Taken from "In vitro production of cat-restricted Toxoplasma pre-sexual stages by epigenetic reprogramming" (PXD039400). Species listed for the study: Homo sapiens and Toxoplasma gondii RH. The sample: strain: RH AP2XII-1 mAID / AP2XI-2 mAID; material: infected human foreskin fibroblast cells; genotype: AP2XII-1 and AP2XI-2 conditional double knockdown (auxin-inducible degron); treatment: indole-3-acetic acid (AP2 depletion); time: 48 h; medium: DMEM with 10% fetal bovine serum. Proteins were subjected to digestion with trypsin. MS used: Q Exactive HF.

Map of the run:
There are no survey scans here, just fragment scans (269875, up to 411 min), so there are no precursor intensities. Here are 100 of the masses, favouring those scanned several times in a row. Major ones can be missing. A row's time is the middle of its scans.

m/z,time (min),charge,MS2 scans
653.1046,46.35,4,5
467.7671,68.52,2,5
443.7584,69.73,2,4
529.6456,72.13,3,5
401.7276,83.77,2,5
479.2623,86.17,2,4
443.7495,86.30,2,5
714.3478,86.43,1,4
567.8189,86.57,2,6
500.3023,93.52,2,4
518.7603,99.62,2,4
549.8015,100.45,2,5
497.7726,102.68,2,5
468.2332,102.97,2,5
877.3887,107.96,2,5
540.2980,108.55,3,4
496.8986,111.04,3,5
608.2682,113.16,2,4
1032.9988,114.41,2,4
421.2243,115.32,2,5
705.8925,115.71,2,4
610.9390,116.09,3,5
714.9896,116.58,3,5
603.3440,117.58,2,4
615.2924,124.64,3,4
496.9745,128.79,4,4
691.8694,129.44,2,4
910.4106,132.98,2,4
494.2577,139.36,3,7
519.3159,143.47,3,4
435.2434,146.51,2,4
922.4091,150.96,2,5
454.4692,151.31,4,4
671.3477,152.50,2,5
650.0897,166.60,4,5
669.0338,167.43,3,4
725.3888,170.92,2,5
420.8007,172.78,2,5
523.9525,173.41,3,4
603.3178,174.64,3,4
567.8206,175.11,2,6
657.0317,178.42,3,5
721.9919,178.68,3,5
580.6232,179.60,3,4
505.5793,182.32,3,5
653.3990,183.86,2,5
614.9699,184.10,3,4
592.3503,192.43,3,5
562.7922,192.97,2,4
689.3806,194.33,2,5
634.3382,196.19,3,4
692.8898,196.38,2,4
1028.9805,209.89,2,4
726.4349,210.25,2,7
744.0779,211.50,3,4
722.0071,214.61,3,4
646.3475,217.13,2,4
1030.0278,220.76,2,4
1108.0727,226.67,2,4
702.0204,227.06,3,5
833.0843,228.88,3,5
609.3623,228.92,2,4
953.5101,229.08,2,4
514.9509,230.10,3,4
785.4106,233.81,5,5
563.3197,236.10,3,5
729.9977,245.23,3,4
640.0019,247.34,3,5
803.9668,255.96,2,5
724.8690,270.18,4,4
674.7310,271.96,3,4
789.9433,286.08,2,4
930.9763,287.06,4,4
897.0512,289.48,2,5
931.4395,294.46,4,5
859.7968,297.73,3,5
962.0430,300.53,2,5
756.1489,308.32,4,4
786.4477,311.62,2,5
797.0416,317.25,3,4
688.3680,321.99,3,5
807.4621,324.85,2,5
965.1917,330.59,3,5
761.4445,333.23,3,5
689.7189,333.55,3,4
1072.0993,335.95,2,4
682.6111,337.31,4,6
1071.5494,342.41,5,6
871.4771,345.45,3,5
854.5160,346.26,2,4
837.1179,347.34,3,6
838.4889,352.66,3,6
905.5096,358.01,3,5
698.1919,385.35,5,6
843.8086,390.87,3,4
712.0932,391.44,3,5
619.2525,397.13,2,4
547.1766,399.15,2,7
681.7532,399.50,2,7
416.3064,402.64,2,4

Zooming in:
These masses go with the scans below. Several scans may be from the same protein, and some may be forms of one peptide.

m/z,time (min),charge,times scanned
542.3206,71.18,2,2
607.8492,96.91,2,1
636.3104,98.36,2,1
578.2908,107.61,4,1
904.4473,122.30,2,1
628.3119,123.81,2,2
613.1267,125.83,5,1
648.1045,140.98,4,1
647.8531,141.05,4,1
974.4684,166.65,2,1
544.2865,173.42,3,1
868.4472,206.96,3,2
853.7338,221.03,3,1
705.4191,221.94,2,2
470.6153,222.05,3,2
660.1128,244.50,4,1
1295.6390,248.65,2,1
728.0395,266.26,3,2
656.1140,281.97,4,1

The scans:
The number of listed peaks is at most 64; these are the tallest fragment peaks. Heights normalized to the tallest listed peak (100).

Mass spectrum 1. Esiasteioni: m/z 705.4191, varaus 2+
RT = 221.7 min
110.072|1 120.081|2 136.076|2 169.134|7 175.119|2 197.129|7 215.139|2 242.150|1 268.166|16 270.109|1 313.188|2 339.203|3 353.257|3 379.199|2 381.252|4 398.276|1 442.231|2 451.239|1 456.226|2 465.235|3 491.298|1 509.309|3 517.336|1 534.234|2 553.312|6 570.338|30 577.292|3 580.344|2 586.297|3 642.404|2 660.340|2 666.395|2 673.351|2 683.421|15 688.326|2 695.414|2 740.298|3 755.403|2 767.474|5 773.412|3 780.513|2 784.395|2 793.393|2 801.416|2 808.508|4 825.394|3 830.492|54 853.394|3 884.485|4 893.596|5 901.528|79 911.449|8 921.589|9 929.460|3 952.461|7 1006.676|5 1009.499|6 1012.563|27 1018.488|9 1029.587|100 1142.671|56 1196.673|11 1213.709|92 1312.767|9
Peaks accounted for: 175.12 is y1, 570.34 is y5, 683.42 is y6, 830.49 is y7, 901.53 is y8, 1029.59 is y9, 1142.67 is y10, 1213.71 is y11, 1312.77 is y12, 197.13 is b2, 268.17 is b3, 381.25 is b4, 509.31 is b5, 580.34 is b6, 553.31 is y5-NH3, 666.40 is y6-NH3, 1012.56 is y9-NH3, 1196.67 is y11-NH3, 491.30 is b5-H2O, 169.13 is a2, 353.26 is a4, 242.15 is internal LQ, 313.19 is internal ALQ, 339.20 is internal PLQ, 120.08 is immonium F
Interpretation: PVALQAFLPLQGR (prob. 99%)

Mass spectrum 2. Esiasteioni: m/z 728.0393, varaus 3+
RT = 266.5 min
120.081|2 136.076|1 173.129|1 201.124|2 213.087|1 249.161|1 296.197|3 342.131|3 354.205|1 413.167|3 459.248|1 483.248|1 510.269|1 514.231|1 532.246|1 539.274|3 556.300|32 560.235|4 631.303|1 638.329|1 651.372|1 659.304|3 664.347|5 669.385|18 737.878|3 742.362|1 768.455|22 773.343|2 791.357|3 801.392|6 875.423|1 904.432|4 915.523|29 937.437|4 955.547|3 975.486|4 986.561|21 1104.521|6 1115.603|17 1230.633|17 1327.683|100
Peaks accounted for: 459.25 is y3, 556.30 is y4, 669.39 is y5, 768.46 is y6, 915.52 is y7, 986.56 is y8, 1115.60 is y9, 1230.63 is y10, 1327.68 is y11, 664.35 is y11++, 737.88 is y12++, 201.12 is b2, 539.27 is y4-NH3, 296.20 is b3-H2O, 173.13 is a2, 213.09 is internal PD, 342.13 is internal PDE, 413.17 is internal PDEA, 560.24 is internal PDEAF, 659.30 is internal PDEAFV, 120.08 is immonium F, 136.08 is immonium Y
Interpretation: LSIYGSSFPDEAFVLPHFR (prob. 99%)

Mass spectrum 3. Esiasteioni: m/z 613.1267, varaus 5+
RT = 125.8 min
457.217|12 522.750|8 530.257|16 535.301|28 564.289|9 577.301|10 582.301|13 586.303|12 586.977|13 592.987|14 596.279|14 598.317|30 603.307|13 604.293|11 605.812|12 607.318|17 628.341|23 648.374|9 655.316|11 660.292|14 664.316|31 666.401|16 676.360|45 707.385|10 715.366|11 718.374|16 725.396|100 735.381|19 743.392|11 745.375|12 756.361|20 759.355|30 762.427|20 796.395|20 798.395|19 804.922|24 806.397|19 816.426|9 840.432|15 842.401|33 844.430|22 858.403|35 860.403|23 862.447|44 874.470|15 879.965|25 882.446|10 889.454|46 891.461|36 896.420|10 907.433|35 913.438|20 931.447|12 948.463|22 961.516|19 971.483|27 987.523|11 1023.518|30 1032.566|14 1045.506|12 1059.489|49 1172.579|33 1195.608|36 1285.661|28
Peaks accounted for: 628.34 is y6, 725.40 is y7, 862.45 is y8, 961.52 is y9, 1032.57 is y10, 1195.61 is y11, 598.32 is y11++, 676.36 is y13++, 804.92 is y16++, 840.43 is y17++, 592.99 is y18+++, 660.29 is b6, 759.36 is b7, 860.40 is b8, 931.45 is b9, 1059.49 is b10, 530.26 is b10++, 1172.58 is b11, 1285.66 is b12, 707.39 is y7-H2O, 844.43 is y8-H2O, 879.97 is y18-H2O++, 842.40 is b8-H2O, 913.44 is b9-H2O, 457.22 is b9-H2O++, 718.37 is b14-H2O++
Interpretation: SEEKGEVTAQLLPAGTVGVYAVHPGSVHTK (prob. 99%)

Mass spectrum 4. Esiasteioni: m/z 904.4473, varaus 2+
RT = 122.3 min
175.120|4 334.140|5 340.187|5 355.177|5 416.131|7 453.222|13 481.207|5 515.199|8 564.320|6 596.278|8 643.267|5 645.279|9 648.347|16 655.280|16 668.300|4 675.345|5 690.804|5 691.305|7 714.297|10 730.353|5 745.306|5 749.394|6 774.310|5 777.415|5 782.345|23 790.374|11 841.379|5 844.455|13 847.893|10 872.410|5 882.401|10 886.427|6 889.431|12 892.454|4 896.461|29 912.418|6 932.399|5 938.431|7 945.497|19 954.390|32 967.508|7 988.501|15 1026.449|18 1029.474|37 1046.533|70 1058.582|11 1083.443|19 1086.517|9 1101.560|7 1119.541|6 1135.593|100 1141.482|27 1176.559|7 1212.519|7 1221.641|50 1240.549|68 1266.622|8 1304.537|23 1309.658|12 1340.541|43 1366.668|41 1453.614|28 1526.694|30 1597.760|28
Peaks accounted for: 175.12 is y1, 648.35 is y5, 749.39 is y6, 896.46 is y7, 967.51 is y8, 1135.59 is y10, 1309.66 is y12, 1366.67 is y13, 1526.69 is y14, 1597.76 is y15, 847.89 is y16++, 841.38 is b9, 912.42 is b10, 790.37 is y15-H2O++, 655.28 is b7-H2O
Interpretation: LPAC[Carbamidomethyl]GSSPAAFTPFTQR (prob. 99%)

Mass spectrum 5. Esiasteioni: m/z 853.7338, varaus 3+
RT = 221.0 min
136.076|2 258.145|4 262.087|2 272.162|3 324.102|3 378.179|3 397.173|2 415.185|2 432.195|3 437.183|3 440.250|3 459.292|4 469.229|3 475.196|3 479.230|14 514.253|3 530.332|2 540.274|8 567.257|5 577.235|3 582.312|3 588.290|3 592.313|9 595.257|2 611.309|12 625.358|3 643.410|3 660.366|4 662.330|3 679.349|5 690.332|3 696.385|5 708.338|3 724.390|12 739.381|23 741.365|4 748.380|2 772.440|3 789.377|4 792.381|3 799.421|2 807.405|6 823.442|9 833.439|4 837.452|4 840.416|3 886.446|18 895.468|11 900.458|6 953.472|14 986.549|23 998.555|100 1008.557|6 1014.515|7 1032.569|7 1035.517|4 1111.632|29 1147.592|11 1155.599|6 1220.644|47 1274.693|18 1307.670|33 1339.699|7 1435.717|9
Peaks accounted for: 378.18 is y3, 479.23 is y4, 592.31 is y5, 739.38 is y6, 886.45 is y7, 1014.52 is y8, 258.15 is b3, 440.25 is b5-H2O
Interpretation: SGLLSLANSGPDTN[Deamidated]GC[Carbamidomethyl]QFFITC[Carbamidomethyl]AK (prob. 75%); SGLLSLAN[Deamidated]SGPDTNGC[Carbamidomethyl]QFFITC[Carbamidomethyl]AK (prob. 15%)

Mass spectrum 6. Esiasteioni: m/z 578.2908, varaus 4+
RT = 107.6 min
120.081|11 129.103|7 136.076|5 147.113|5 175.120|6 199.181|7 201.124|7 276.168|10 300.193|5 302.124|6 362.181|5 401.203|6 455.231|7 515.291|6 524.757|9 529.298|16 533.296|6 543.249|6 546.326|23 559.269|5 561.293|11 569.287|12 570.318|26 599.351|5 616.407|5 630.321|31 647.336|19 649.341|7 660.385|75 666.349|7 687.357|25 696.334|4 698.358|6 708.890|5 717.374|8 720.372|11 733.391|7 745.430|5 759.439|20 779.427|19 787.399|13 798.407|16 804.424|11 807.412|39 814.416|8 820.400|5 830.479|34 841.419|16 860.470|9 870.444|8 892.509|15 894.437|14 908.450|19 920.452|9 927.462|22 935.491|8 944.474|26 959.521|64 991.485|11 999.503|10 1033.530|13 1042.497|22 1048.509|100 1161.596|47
Peaks accounted for: 175.12 is y1, 649.34 is y5, 720.37 is y6, 807.41 is y7, 944.47 is y8, 1042.50 is y19++, 927.46 is y8-NH3, 199.18 is a2, 120.08 is immonium F
Interpretation: ILAGDVETHAEMVHSAFQAQR (prob. 90%)

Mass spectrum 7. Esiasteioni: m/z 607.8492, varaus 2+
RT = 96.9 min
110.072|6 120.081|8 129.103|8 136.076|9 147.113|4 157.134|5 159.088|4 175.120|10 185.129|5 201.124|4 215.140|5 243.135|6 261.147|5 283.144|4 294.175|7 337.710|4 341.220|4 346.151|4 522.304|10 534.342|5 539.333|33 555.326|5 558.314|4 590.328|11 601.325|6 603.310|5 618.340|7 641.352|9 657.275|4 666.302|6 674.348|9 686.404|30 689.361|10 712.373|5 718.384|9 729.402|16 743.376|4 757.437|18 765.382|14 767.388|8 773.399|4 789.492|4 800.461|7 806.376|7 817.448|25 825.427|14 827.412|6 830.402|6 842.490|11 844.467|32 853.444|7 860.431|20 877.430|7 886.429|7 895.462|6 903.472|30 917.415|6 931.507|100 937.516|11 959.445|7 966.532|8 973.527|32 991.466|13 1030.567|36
Peaks accounted for: 175.12 is y1, 539.33 is y5, 686.40 is y6, 757.44 is y7, 844.47 is y8, 931.51 is y9, 1030.57 is y10, 185.13 is b2, 522.30 is y5-NH3, 157.13 is a2, 120.08 is immonium F
Interpretation: AIVSSAFPPVAR (prob. 99%)

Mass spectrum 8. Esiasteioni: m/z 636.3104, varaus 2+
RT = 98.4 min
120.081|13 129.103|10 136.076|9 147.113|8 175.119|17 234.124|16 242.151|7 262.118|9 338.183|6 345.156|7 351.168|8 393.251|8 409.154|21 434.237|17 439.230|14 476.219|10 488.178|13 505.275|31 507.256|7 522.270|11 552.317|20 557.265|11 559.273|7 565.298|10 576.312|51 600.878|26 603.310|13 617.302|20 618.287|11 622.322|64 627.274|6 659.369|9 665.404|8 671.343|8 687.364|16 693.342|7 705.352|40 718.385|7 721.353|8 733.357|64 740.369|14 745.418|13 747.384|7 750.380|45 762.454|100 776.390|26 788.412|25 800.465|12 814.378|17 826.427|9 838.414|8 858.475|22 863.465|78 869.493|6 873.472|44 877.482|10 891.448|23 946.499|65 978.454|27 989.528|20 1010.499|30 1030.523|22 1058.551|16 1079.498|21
Peaks accounted for: 147.11 is y1, 393.25 is y3, 565.30 is y5, 622.32 is y6, 750.38 is y7, 863.47 is y8, 1010.50 is y9, 262.12 is b2, 409.15 is b3, 129.10 is y1-H2O, 733.36 is y7-NH3, 946.50 is y9-CH4SO, 345.16 is b3-CH4SO, 234.12 is a2, 120.08 is immonium F
Interpretation: NFM[Oxidation]IQGGDFVK (prob. 99%)

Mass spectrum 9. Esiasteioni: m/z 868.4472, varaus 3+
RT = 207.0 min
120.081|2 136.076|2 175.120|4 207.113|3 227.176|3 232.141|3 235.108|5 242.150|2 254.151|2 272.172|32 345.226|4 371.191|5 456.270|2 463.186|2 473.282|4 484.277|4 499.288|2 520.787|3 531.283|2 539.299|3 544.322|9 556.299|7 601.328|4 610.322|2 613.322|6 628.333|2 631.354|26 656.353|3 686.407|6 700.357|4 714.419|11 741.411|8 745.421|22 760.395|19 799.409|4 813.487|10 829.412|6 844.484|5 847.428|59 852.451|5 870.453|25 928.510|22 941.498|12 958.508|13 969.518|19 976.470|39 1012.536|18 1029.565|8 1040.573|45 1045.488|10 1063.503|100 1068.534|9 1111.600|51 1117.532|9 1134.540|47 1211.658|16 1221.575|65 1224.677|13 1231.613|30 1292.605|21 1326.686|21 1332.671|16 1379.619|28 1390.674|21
Peaks accounted for: 175.12 is y1, 232.14 is y2, 345.23 is y3, 473.28 is y4, 544.32 is y5, 631.35 is y6, 760.40 is y7, 847.43 is y8, 976.47 is y9, 1063.50 is y10, 1134.54 is y11, 1221.58 is y12, 1292.61 is y13, 1379.62 is y14, 242.15 is b3, 371.19 is b4, 484.28 is b5, 613.32 is b6, 741.41 is b7, 870.45 is b8, 969.52 is b9, 1040.57 is b10, 520.79 is b10++, 1111.60 is b11, 556.30 is b11++, 1224.68 is b12, 656.35 is b13++, 829.41 is y8-H2O, 1045.49 is y10-H2O, 1117.53 is y11-NH3, 852.45 is b8-H2O
Interpretation: VAAEIEKEVAALSASASESESAQLGR (prob. 99%)
Apparently also in the isolation window: AYIDSM[Oxidation]LDVLLTDPR (2+, m/z 869.44): 235.11 is b2, 272.17 is y2, 601.33 is y5, 714.42 is y6, 813.49 is y7, 928.51 is y8

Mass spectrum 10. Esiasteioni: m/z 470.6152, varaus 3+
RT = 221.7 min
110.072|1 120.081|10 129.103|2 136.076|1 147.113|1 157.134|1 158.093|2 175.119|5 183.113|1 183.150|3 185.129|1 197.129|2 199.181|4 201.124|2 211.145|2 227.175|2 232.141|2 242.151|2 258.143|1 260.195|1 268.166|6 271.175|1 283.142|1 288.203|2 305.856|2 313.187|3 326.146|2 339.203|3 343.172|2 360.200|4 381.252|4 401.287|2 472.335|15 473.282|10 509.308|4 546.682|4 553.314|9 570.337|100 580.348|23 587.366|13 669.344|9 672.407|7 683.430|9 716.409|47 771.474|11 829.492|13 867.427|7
Same neutral mass as scan 1, at another charge and at about the same time. Recurring here: that scan's b2, b3, b4, b5, b6, y1 and y5.
Peaks accounted for: 175.12 is y1, 232.14 is y2, 360.20 is y3, 473.28 is y4, 570.34 is y5, 197.13 is b2, 268.17 is b3, 381.25 is b4, 509.31 is b5, 580.35 is b6, 158.09 is y1-NH3, 343.17 is y3-NH3, 553.31 is y5-NH3, 157.13 is internal AL-CO, 183.15 is internal LP-CO, 185.13 is internal AL, 211.15 is internal LP, 242.15 is internal LQ, 313.19 is internal ALQ, 339.20 is internal PLQ, 120.08 is immonium F
Interpretation: PVALQAFLPLQGR (prob. 99%)

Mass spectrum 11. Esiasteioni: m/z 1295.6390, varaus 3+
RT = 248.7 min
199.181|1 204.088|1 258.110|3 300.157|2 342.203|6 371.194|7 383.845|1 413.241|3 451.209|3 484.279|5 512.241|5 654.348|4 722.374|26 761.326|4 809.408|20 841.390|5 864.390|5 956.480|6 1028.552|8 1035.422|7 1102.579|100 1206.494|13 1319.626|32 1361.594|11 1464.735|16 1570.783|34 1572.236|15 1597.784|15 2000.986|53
Peaks accounted for: 512.24 is y4, 722.37 is y6, 809.41 is y7, 1102.58 is y10, 1319.63 is y12, 1464.74 is y29++, 1570.78 is y31++, 342.20 is b3, 413.24 is b4, 484.28 is b5, 199.18 is a2, 258.11 is internal DAA, 300.16 is internal LDA, 371.19 is internal LDAA
Interpretation: ILDAAC[Carbamidomethyl]TPDGAASAAEALGKPLETLQ[Deamidated]GC[Carbamidomethyl]PPVSPLSYDK (prob. 85%); something else (prob. 15%)

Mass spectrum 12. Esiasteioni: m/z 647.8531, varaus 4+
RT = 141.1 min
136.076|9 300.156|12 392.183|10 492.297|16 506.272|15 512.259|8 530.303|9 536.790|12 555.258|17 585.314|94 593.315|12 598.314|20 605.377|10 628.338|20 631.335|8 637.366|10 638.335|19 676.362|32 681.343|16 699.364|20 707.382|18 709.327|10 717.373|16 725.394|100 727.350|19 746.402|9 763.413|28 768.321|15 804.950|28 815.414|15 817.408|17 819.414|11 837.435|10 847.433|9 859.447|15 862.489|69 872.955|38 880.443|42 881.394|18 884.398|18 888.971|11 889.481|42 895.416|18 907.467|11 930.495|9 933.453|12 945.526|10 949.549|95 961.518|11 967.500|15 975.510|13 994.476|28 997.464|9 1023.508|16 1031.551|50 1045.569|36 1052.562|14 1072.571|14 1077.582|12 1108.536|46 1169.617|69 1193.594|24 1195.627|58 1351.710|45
Relative to scan 3, the neutral mass is about 473.21 Da lighter. The peaks in common include that scan's y6, y7, y9, y11, y11++ and y13++. Shifted by that mass: scan 3's b11 to 699.36 (b7 here).
Peaks accounted for: 628.34 is y6, 725.39 is y7, 961.52 is y9, 1195.63 is y11, 598.31 is y11++, 1351.71 is y13, 676.36 is y13++, 888.97 is y18++, 945.53 is y19++, 699.36 is b7, 707.38 is y7-H2O, 717.37 is y14-NH3++, 880.44 is y18-NH3++, 136.08 is immonium Y
Interpretation: GEVTAQLLPAGTVGVYAVHPGSVHTK (prob. 90%)

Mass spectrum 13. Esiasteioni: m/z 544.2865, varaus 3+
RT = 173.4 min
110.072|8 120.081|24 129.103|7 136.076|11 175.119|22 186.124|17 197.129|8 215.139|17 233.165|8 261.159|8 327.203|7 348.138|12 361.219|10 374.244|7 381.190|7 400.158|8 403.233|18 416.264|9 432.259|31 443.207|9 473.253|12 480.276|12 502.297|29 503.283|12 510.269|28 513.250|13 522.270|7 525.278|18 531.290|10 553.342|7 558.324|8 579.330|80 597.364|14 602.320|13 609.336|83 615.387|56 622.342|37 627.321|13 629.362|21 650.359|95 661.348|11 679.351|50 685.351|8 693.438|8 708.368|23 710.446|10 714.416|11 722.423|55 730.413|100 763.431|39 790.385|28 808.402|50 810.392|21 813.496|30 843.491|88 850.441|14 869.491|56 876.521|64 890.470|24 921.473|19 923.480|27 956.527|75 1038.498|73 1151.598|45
Peaks accounted for: 175.12 is y1, 361.22 is y3, 432.26 is y4, 579.33 is y5, 650.36 is y6, 810.39 is y7, 923.48 is y8, 1038.50 is y9, 1151.60 is y10, 708.37 is b7, 381.19 is internal SVGH, 110.07 is immonium H, 120.08 is immonium F
Interpretation: VSVGHLDLC[Carbamidomethyl]AFASVR (prob. 99%)
Apparently also in the isolation window: EIIDLVLDR (2+, m/z 543.32): 403.23 is y3, 502.30 is y4, 615.39 is y5, 730.41 is y6, 843.49 is y7

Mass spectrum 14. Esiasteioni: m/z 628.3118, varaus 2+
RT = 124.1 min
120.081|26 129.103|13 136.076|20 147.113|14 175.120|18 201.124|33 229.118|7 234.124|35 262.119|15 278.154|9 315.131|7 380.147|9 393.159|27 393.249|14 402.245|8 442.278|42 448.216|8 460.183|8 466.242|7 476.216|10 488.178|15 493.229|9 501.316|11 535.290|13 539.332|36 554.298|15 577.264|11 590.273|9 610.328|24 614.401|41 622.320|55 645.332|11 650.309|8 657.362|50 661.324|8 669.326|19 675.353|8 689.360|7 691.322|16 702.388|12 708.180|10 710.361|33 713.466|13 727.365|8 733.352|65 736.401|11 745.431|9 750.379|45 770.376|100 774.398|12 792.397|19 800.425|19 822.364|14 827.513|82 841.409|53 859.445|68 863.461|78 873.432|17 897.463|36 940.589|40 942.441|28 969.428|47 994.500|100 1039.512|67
Relative to scan 8, this peptide measures about 16.00 Da lighter. The peaks in common include that scan's b2, y1, y3, y6, y7 and y8. Moved by the same mass: scan 8's b3 to 393.16, y9 to 994.50.
Peaks accounted for: 147.11 is y1, 393.25 is y3, 622.32 is y6, 750.38 is y7, 863.46 is y8, 994.50 is y9, 262.12 is b2, 393.16 is b3, 691.32 is b6, 129.10 is y1-H2O, 733.35 is y7-NH3, 234.12 is a2, 120.08 is immonium F
Interpretation: NFMIQGGDFVK (prob. 99%)

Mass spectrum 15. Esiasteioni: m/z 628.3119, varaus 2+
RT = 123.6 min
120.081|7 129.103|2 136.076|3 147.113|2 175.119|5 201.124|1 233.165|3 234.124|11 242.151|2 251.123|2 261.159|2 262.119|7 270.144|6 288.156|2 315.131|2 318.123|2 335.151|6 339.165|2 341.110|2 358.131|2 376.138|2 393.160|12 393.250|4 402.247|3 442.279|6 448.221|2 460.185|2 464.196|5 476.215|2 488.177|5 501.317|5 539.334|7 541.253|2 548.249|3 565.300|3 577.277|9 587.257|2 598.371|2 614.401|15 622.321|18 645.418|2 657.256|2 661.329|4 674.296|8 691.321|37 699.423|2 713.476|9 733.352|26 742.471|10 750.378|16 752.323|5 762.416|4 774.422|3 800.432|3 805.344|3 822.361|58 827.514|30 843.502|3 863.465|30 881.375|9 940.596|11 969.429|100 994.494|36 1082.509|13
The same precursor as scan 14. Recurring here: scan 14's b2, b3, b6, y1, y3, y6, y7 and y8.
Peaks accounted for: 147.11 is y1, 393.25 is y3, 565.30 is y5, 622.32 is y6, 750.38 is y7, 863.47 is y8, 262.12 is b2, 393.16 is b3, 691.32 is b6, 129.10 is y1-H2O, 733.35 is y7-NH3, 674.30 is b6-NH3, 234.12 is a2, 120.08 is immonium F
Interpretation: NFMIQGGDFVK (prob. 99%)
Apparently also in the isolation window: SSIFMNLEC[Carbamidomethyl]R (2+, m/z 628.79): 175.12 is y1, 288.16 is b3, 335.15 is y2, 464.20 is y3, 577.28 is y4, 822.36 is y6, 969.43 is y7, 1082.51 is y8

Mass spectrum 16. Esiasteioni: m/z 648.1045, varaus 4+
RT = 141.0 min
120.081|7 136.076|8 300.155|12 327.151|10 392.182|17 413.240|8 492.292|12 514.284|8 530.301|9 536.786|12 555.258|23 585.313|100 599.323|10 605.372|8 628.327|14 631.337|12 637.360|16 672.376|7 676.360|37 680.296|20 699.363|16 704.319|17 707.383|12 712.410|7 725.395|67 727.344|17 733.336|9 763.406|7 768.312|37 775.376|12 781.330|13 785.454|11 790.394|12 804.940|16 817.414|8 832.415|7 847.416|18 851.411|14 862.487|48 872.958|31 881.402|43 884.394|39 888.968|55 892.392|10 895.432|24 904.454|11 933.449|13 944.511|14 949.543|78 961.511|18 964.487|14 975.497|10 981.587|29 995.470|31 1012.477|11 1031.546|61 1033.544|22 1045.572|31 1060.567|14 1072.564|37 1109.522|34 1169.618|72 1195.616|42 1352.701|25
Peaks accounted for: 725.40 is y7, 961.51 is y9, 1195.62 is y11, 676.36 is y13++, 804.94 is y16++, 888.97 is y18++, 699.36 is b7, 707.38 is y7-H2O, 944.51 is y9-NH3, 136.08 is immonium Y
Interpretation: GEVTAQLLPAGTVGVYAVHPGSVHTK at M+1 (prob. 90%)

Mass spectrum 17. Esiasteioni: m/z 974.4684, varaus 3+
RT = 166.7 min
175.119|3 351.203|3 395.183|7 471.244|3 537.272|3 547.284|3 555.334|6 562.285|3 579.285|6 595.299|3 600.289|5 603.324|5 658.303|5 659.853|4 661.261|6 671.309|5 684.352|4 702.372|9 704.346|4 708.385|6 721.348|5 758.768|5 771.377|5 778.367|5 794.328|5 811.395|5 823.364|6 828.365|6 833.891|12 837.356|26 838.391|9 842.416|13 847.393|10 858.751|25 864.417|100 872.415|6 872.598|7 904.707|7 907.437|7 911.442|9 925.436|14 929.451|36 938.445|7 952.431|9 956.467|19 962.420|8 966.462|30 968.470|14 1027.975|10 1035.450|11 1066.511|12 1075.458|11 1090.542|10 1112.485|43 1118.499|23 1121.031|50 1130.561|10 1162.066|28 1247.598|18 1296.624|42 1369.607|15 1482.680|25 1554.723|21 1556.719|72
Peaks accounted for: 175.12 is y1, 537.27 is y5, 684.35 is y6, 771.38 is y7, 842.42 is y8, 929.45 is y9, 1066.51 is y10, 1482.68 is y14, 833.89 is y16++, 1027.98 is y20++, 1121.03 is y21++, 1247.60 is y24++, 864.42 is y25+++, 968.47 is b9, 911.44 is y9-H2O, 1112.49 is y21-NH3++, 351.20 is internal PPGV
Interpretation: QTTPPGVWTTADLASQNSHSASFASGFR (prob. 90%)

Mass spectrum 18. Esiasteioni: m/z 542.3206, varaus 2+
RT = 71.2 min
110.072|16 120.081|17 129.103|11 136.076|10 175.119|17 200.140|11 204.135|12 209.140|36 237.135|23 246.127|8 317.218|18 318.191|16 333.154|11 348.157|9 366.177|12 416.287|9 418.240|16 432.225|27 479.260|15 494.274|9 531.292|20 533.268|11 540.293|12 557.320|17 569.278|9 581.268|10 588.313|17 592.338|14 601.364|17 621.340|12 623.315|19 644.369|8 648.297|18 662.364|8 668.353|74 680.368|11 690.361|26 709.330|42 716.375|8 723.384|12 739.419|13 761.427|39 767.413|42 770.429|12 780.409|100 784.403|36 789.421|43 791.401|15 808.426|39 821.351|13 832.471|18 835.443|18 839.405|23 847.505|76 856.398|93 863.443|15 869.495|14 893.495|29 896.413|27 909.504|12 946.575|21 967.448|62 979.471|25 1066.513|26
Peaks accounted for: 204.14 is y2, 317.22 is y3, 416.29 is y4, 601.36 is y6, 847.51 is y8, 946.58 is y9, 237.14 is b2, 540.29 is b5, 668.35 is b6, 767.41 is b7, 129.10 is y1-H2O, 318.19 is b3-H2O, 209.14 is a2, 333.15 is internal FGQ, 432.23 is internal VFGQ, 110.07 is immonium H, 120.08 is immonium F
Interpretation: HVVFGQVLGK (prob. 99%)
Apparently also in the isolation window: ITPSYVAFTDDDRK (3+, m/z 543.27): 418.24 is y3, 533.27 is y4, 648.30 is y5, 896.41 is y7, 967.45 is y8, 1066.51 is y9

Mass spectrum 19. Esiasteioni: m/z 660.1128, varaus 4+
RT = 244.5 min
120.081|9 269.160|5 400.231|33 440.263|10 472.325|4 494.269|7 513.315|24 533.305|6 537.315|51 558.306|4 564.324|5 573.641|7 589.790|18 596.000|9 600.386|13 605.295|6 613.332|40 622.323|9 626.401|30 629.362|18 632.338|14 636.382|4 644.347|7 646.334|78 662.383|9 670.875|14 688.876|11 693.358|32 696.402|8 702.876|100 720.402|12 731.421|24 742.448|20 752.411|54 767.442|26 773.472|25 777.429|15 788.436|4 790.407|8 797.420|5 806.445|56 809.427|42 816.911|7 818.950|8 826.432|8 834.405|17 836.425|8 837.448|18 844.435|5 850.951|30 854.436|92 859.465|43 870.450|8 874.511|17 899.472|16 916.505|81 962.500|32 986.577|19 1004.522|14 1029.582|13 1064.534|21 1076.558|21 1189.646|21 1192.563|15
Peaks accounted for: 494.27 is y4, 622.32 is y5, 693.36 is y6, 806.45 is y7, 564.32 is y20++++, 589.79 is b10++, 646.33 is b11++, 702.88 is b12++, 752.41 is b13++, 809.43 is b14++, 573.64 is b15+++, 916.51 is b16++, 605.30 is y5-NH3, 629.36 is y6-CH4SO, 742.45 is y7-CH4SO, 788.44 is y7-H2O, 850.95 is b15-H2O++
Interpretation: HM[Oxidation]VENRPLQGLLVNTLLAQTVM[Oxidation]K (prob. 90%)

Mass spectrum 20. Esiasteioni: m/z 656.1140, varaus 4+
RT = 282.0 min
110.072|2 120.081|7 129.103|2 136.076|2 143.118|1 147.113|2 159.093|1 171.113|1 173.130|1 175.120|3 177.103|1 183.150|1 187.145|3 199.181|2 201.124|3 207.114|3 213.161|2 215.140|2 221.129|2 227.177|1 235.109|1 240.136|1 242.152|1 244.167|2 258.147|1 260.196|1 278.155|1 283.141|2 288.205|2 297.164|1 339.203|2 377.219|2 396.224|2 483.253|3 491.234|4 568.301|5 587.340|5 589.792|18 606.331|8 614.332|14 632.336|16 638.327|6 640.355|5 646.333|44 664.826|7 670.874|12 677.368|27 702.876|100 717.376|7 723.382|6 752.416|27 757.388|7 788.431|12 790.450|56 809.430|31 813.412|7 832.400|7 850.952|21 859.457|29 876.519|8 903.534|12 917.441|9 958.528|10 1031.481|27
Relative to scan 19, the neutral mass is about 16.00 Da lighter. The peaks in common include scan 19's b10++, b11++, b12++, b13++ and b14++. Shifted by that mass: that scan's y5 to 606.33, y6 to 677.37, y7 to 790.45.
Peaks accounted for: 147.11 is y1, 278.16 is y2, 377.22 is y3, 606.33 is y5, 677.37 is y6, 790.45 is y7, 903.53 is y8, 589.79 is b10++, 646.33 is b11++, 702.88 is b12++, 752.42 is b13++, 809.43 is b14++, 129.10 is y1-H2O, 850.95 is b15-H2O++, 143.12 is internal GL-CO, 171.11 is internal GL, 173.13 is internal TV-CO, 187.15 is internal TL-CO, 199.18 is internal LL-CO, 201.12 is internal TV, 213.16 is internal LV, 215.14 is internal TL, 227.18 is internal LL, 242.15 is internal LQ, 339.20 is internal PLQ, 396.22 is internal PLQG, 110.07 is immonium H
Interpretation: HM[Oxidation]VENRPLQGLLVNTLLAQTVMK (prob. 99%)

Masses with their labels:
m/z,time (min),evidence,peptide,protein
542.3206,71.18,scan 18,HVVFGQVLGK,Peptidyl-prolyl cis-trans isomerase (B9PS61)
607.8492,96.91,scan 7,AIVSSAFPPVAR,"Oxidoreductase, short chain dehydrogenase/reductase family protein (A0A7J6JVB1)"
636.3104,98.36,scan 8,NFM[Oxidation]IQGGDFVK,Peptidyl-prolyl cis-trans isomerase (B9PS61)
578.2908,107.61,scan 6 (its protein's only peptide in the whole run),ILAGDVETHAEMVHSAFQAQR,CAP2 (rests on one peptide)
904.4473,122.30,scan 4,LPAC[Carbamidomethyl]GSSPAAFTPFTQR,CRT
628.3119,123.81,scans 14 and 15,NFMIQGGDFVK,Peptidyl-prolyl cis-trans isomerase (B9PS61)
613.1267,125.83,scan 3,SEEKGEVTAQLLPAGTVGVYAVHPGSVHTK,"Oxidoreductase, short chain dehydrogenase/reductase family protein (A0A7J6JVB1)"
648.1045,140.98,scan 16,GEVTAQLLPAGTVGVYAVHPGSVHTK at M+1,"Oxidoreductase, short chain dehydrogenase/reductase family protein (A0A7J6JVB1)"
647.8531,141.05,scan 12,GEVTAQLLPAGTVGVYAVHPGSVHTK,"Oxidoreductase, short chain dehydrogenase/reductase family protein (A0A7J6JVB1)"
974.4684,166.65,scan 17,QTTPPGVWTTADLASQNSHSASFASGFR,CRT
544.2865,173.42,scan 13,VSVGHLDLC[Carbamidomethyl]AFASVR,"Oxidoreductase, short chain dehydrogenase/reductase family protein (A0A7J6JVB1)"
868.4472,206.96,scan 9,VAAEIEKEVAALSASASESESAQLGR,"Oxidoreductase, short chain dehydrogenase/reductase family protein (A0A7J6JVB1)"
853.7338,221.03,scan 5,SGLLSLANSGPDTN[Deamidated]GC[Carbamidomethyl]QFFITC[Carbamidomethyl]AK (uncertain),Peptidyl-prolyl cis-trans isomerase (B9PS61)
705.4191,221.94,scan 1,PVALQAFLPLQGR,"Oxidoreductase, short chain dehydrogenase/reductase family protein (A0A7J6JVB1)"
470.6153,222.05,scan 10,PVALQAFLPLQGR,"Oxidoreductase, short chain dehydrogenase/reductase family protein (A0A7J6JVB1)"
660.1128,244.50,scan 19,HM[Oxidation]VENRPLQGLLVNTLLAQTVM[Oxidation]K,"Oxidoreductase, short chain dehydrogenase/reductase family protein (A0A7J6JVB1)"
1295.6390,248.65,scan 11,ILDAAC[Carbamidomethyl]TPDGAASAAEALGKPLETLQ[Deamidated]GC[Carbamidomethyl]PPVSPLSYDK,"Oxidoreductase, short chain dehydrogenase/reductase family protein (A0A7J6JVB1)"
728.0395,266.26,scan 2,LSIYGSSFPDEAFVLPHFR,Peptidyl-prolyl cis-trans isomerase (B9PS61)
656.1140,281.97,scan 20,HM[Oxidation]VENRPLQGLLVNTLLAQTVMK,"Oxidoreductase, short chain dehydrogenase/reductase family protein (A0A7J6JVB1)"

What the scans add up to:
- Scans 1, 3, 7, 9, 10, 11, 12, 13, 16, 19 and 20: 8 peptides of Oxidoreductase, short chain dehydrogenase/reductase family protein (TGRH88_048960, A0A7J6JVB1, Toxoplasma gondii). These scans cover residues 226-250, 289-329, 424-461, 545-574 and 578-600 of its 666 residues.
- Scans 2, 5, 8, 14, 15 and 18: 4 peptides of Peptidyl-prolyl cis-trans isomerase (BN1205_033140, B9PS61, Toxoplasma gondii). These scans cover residues 103-113, 120-162 and 170-179 of its 211 residues.
- Scans 4 and 17: 2 peptides of Chloroquine resistance transporter (CRT, A0A059XKS9, Toxoplasma gondii). These scans cover residues 228-255 and 790-806 of its 890 residues.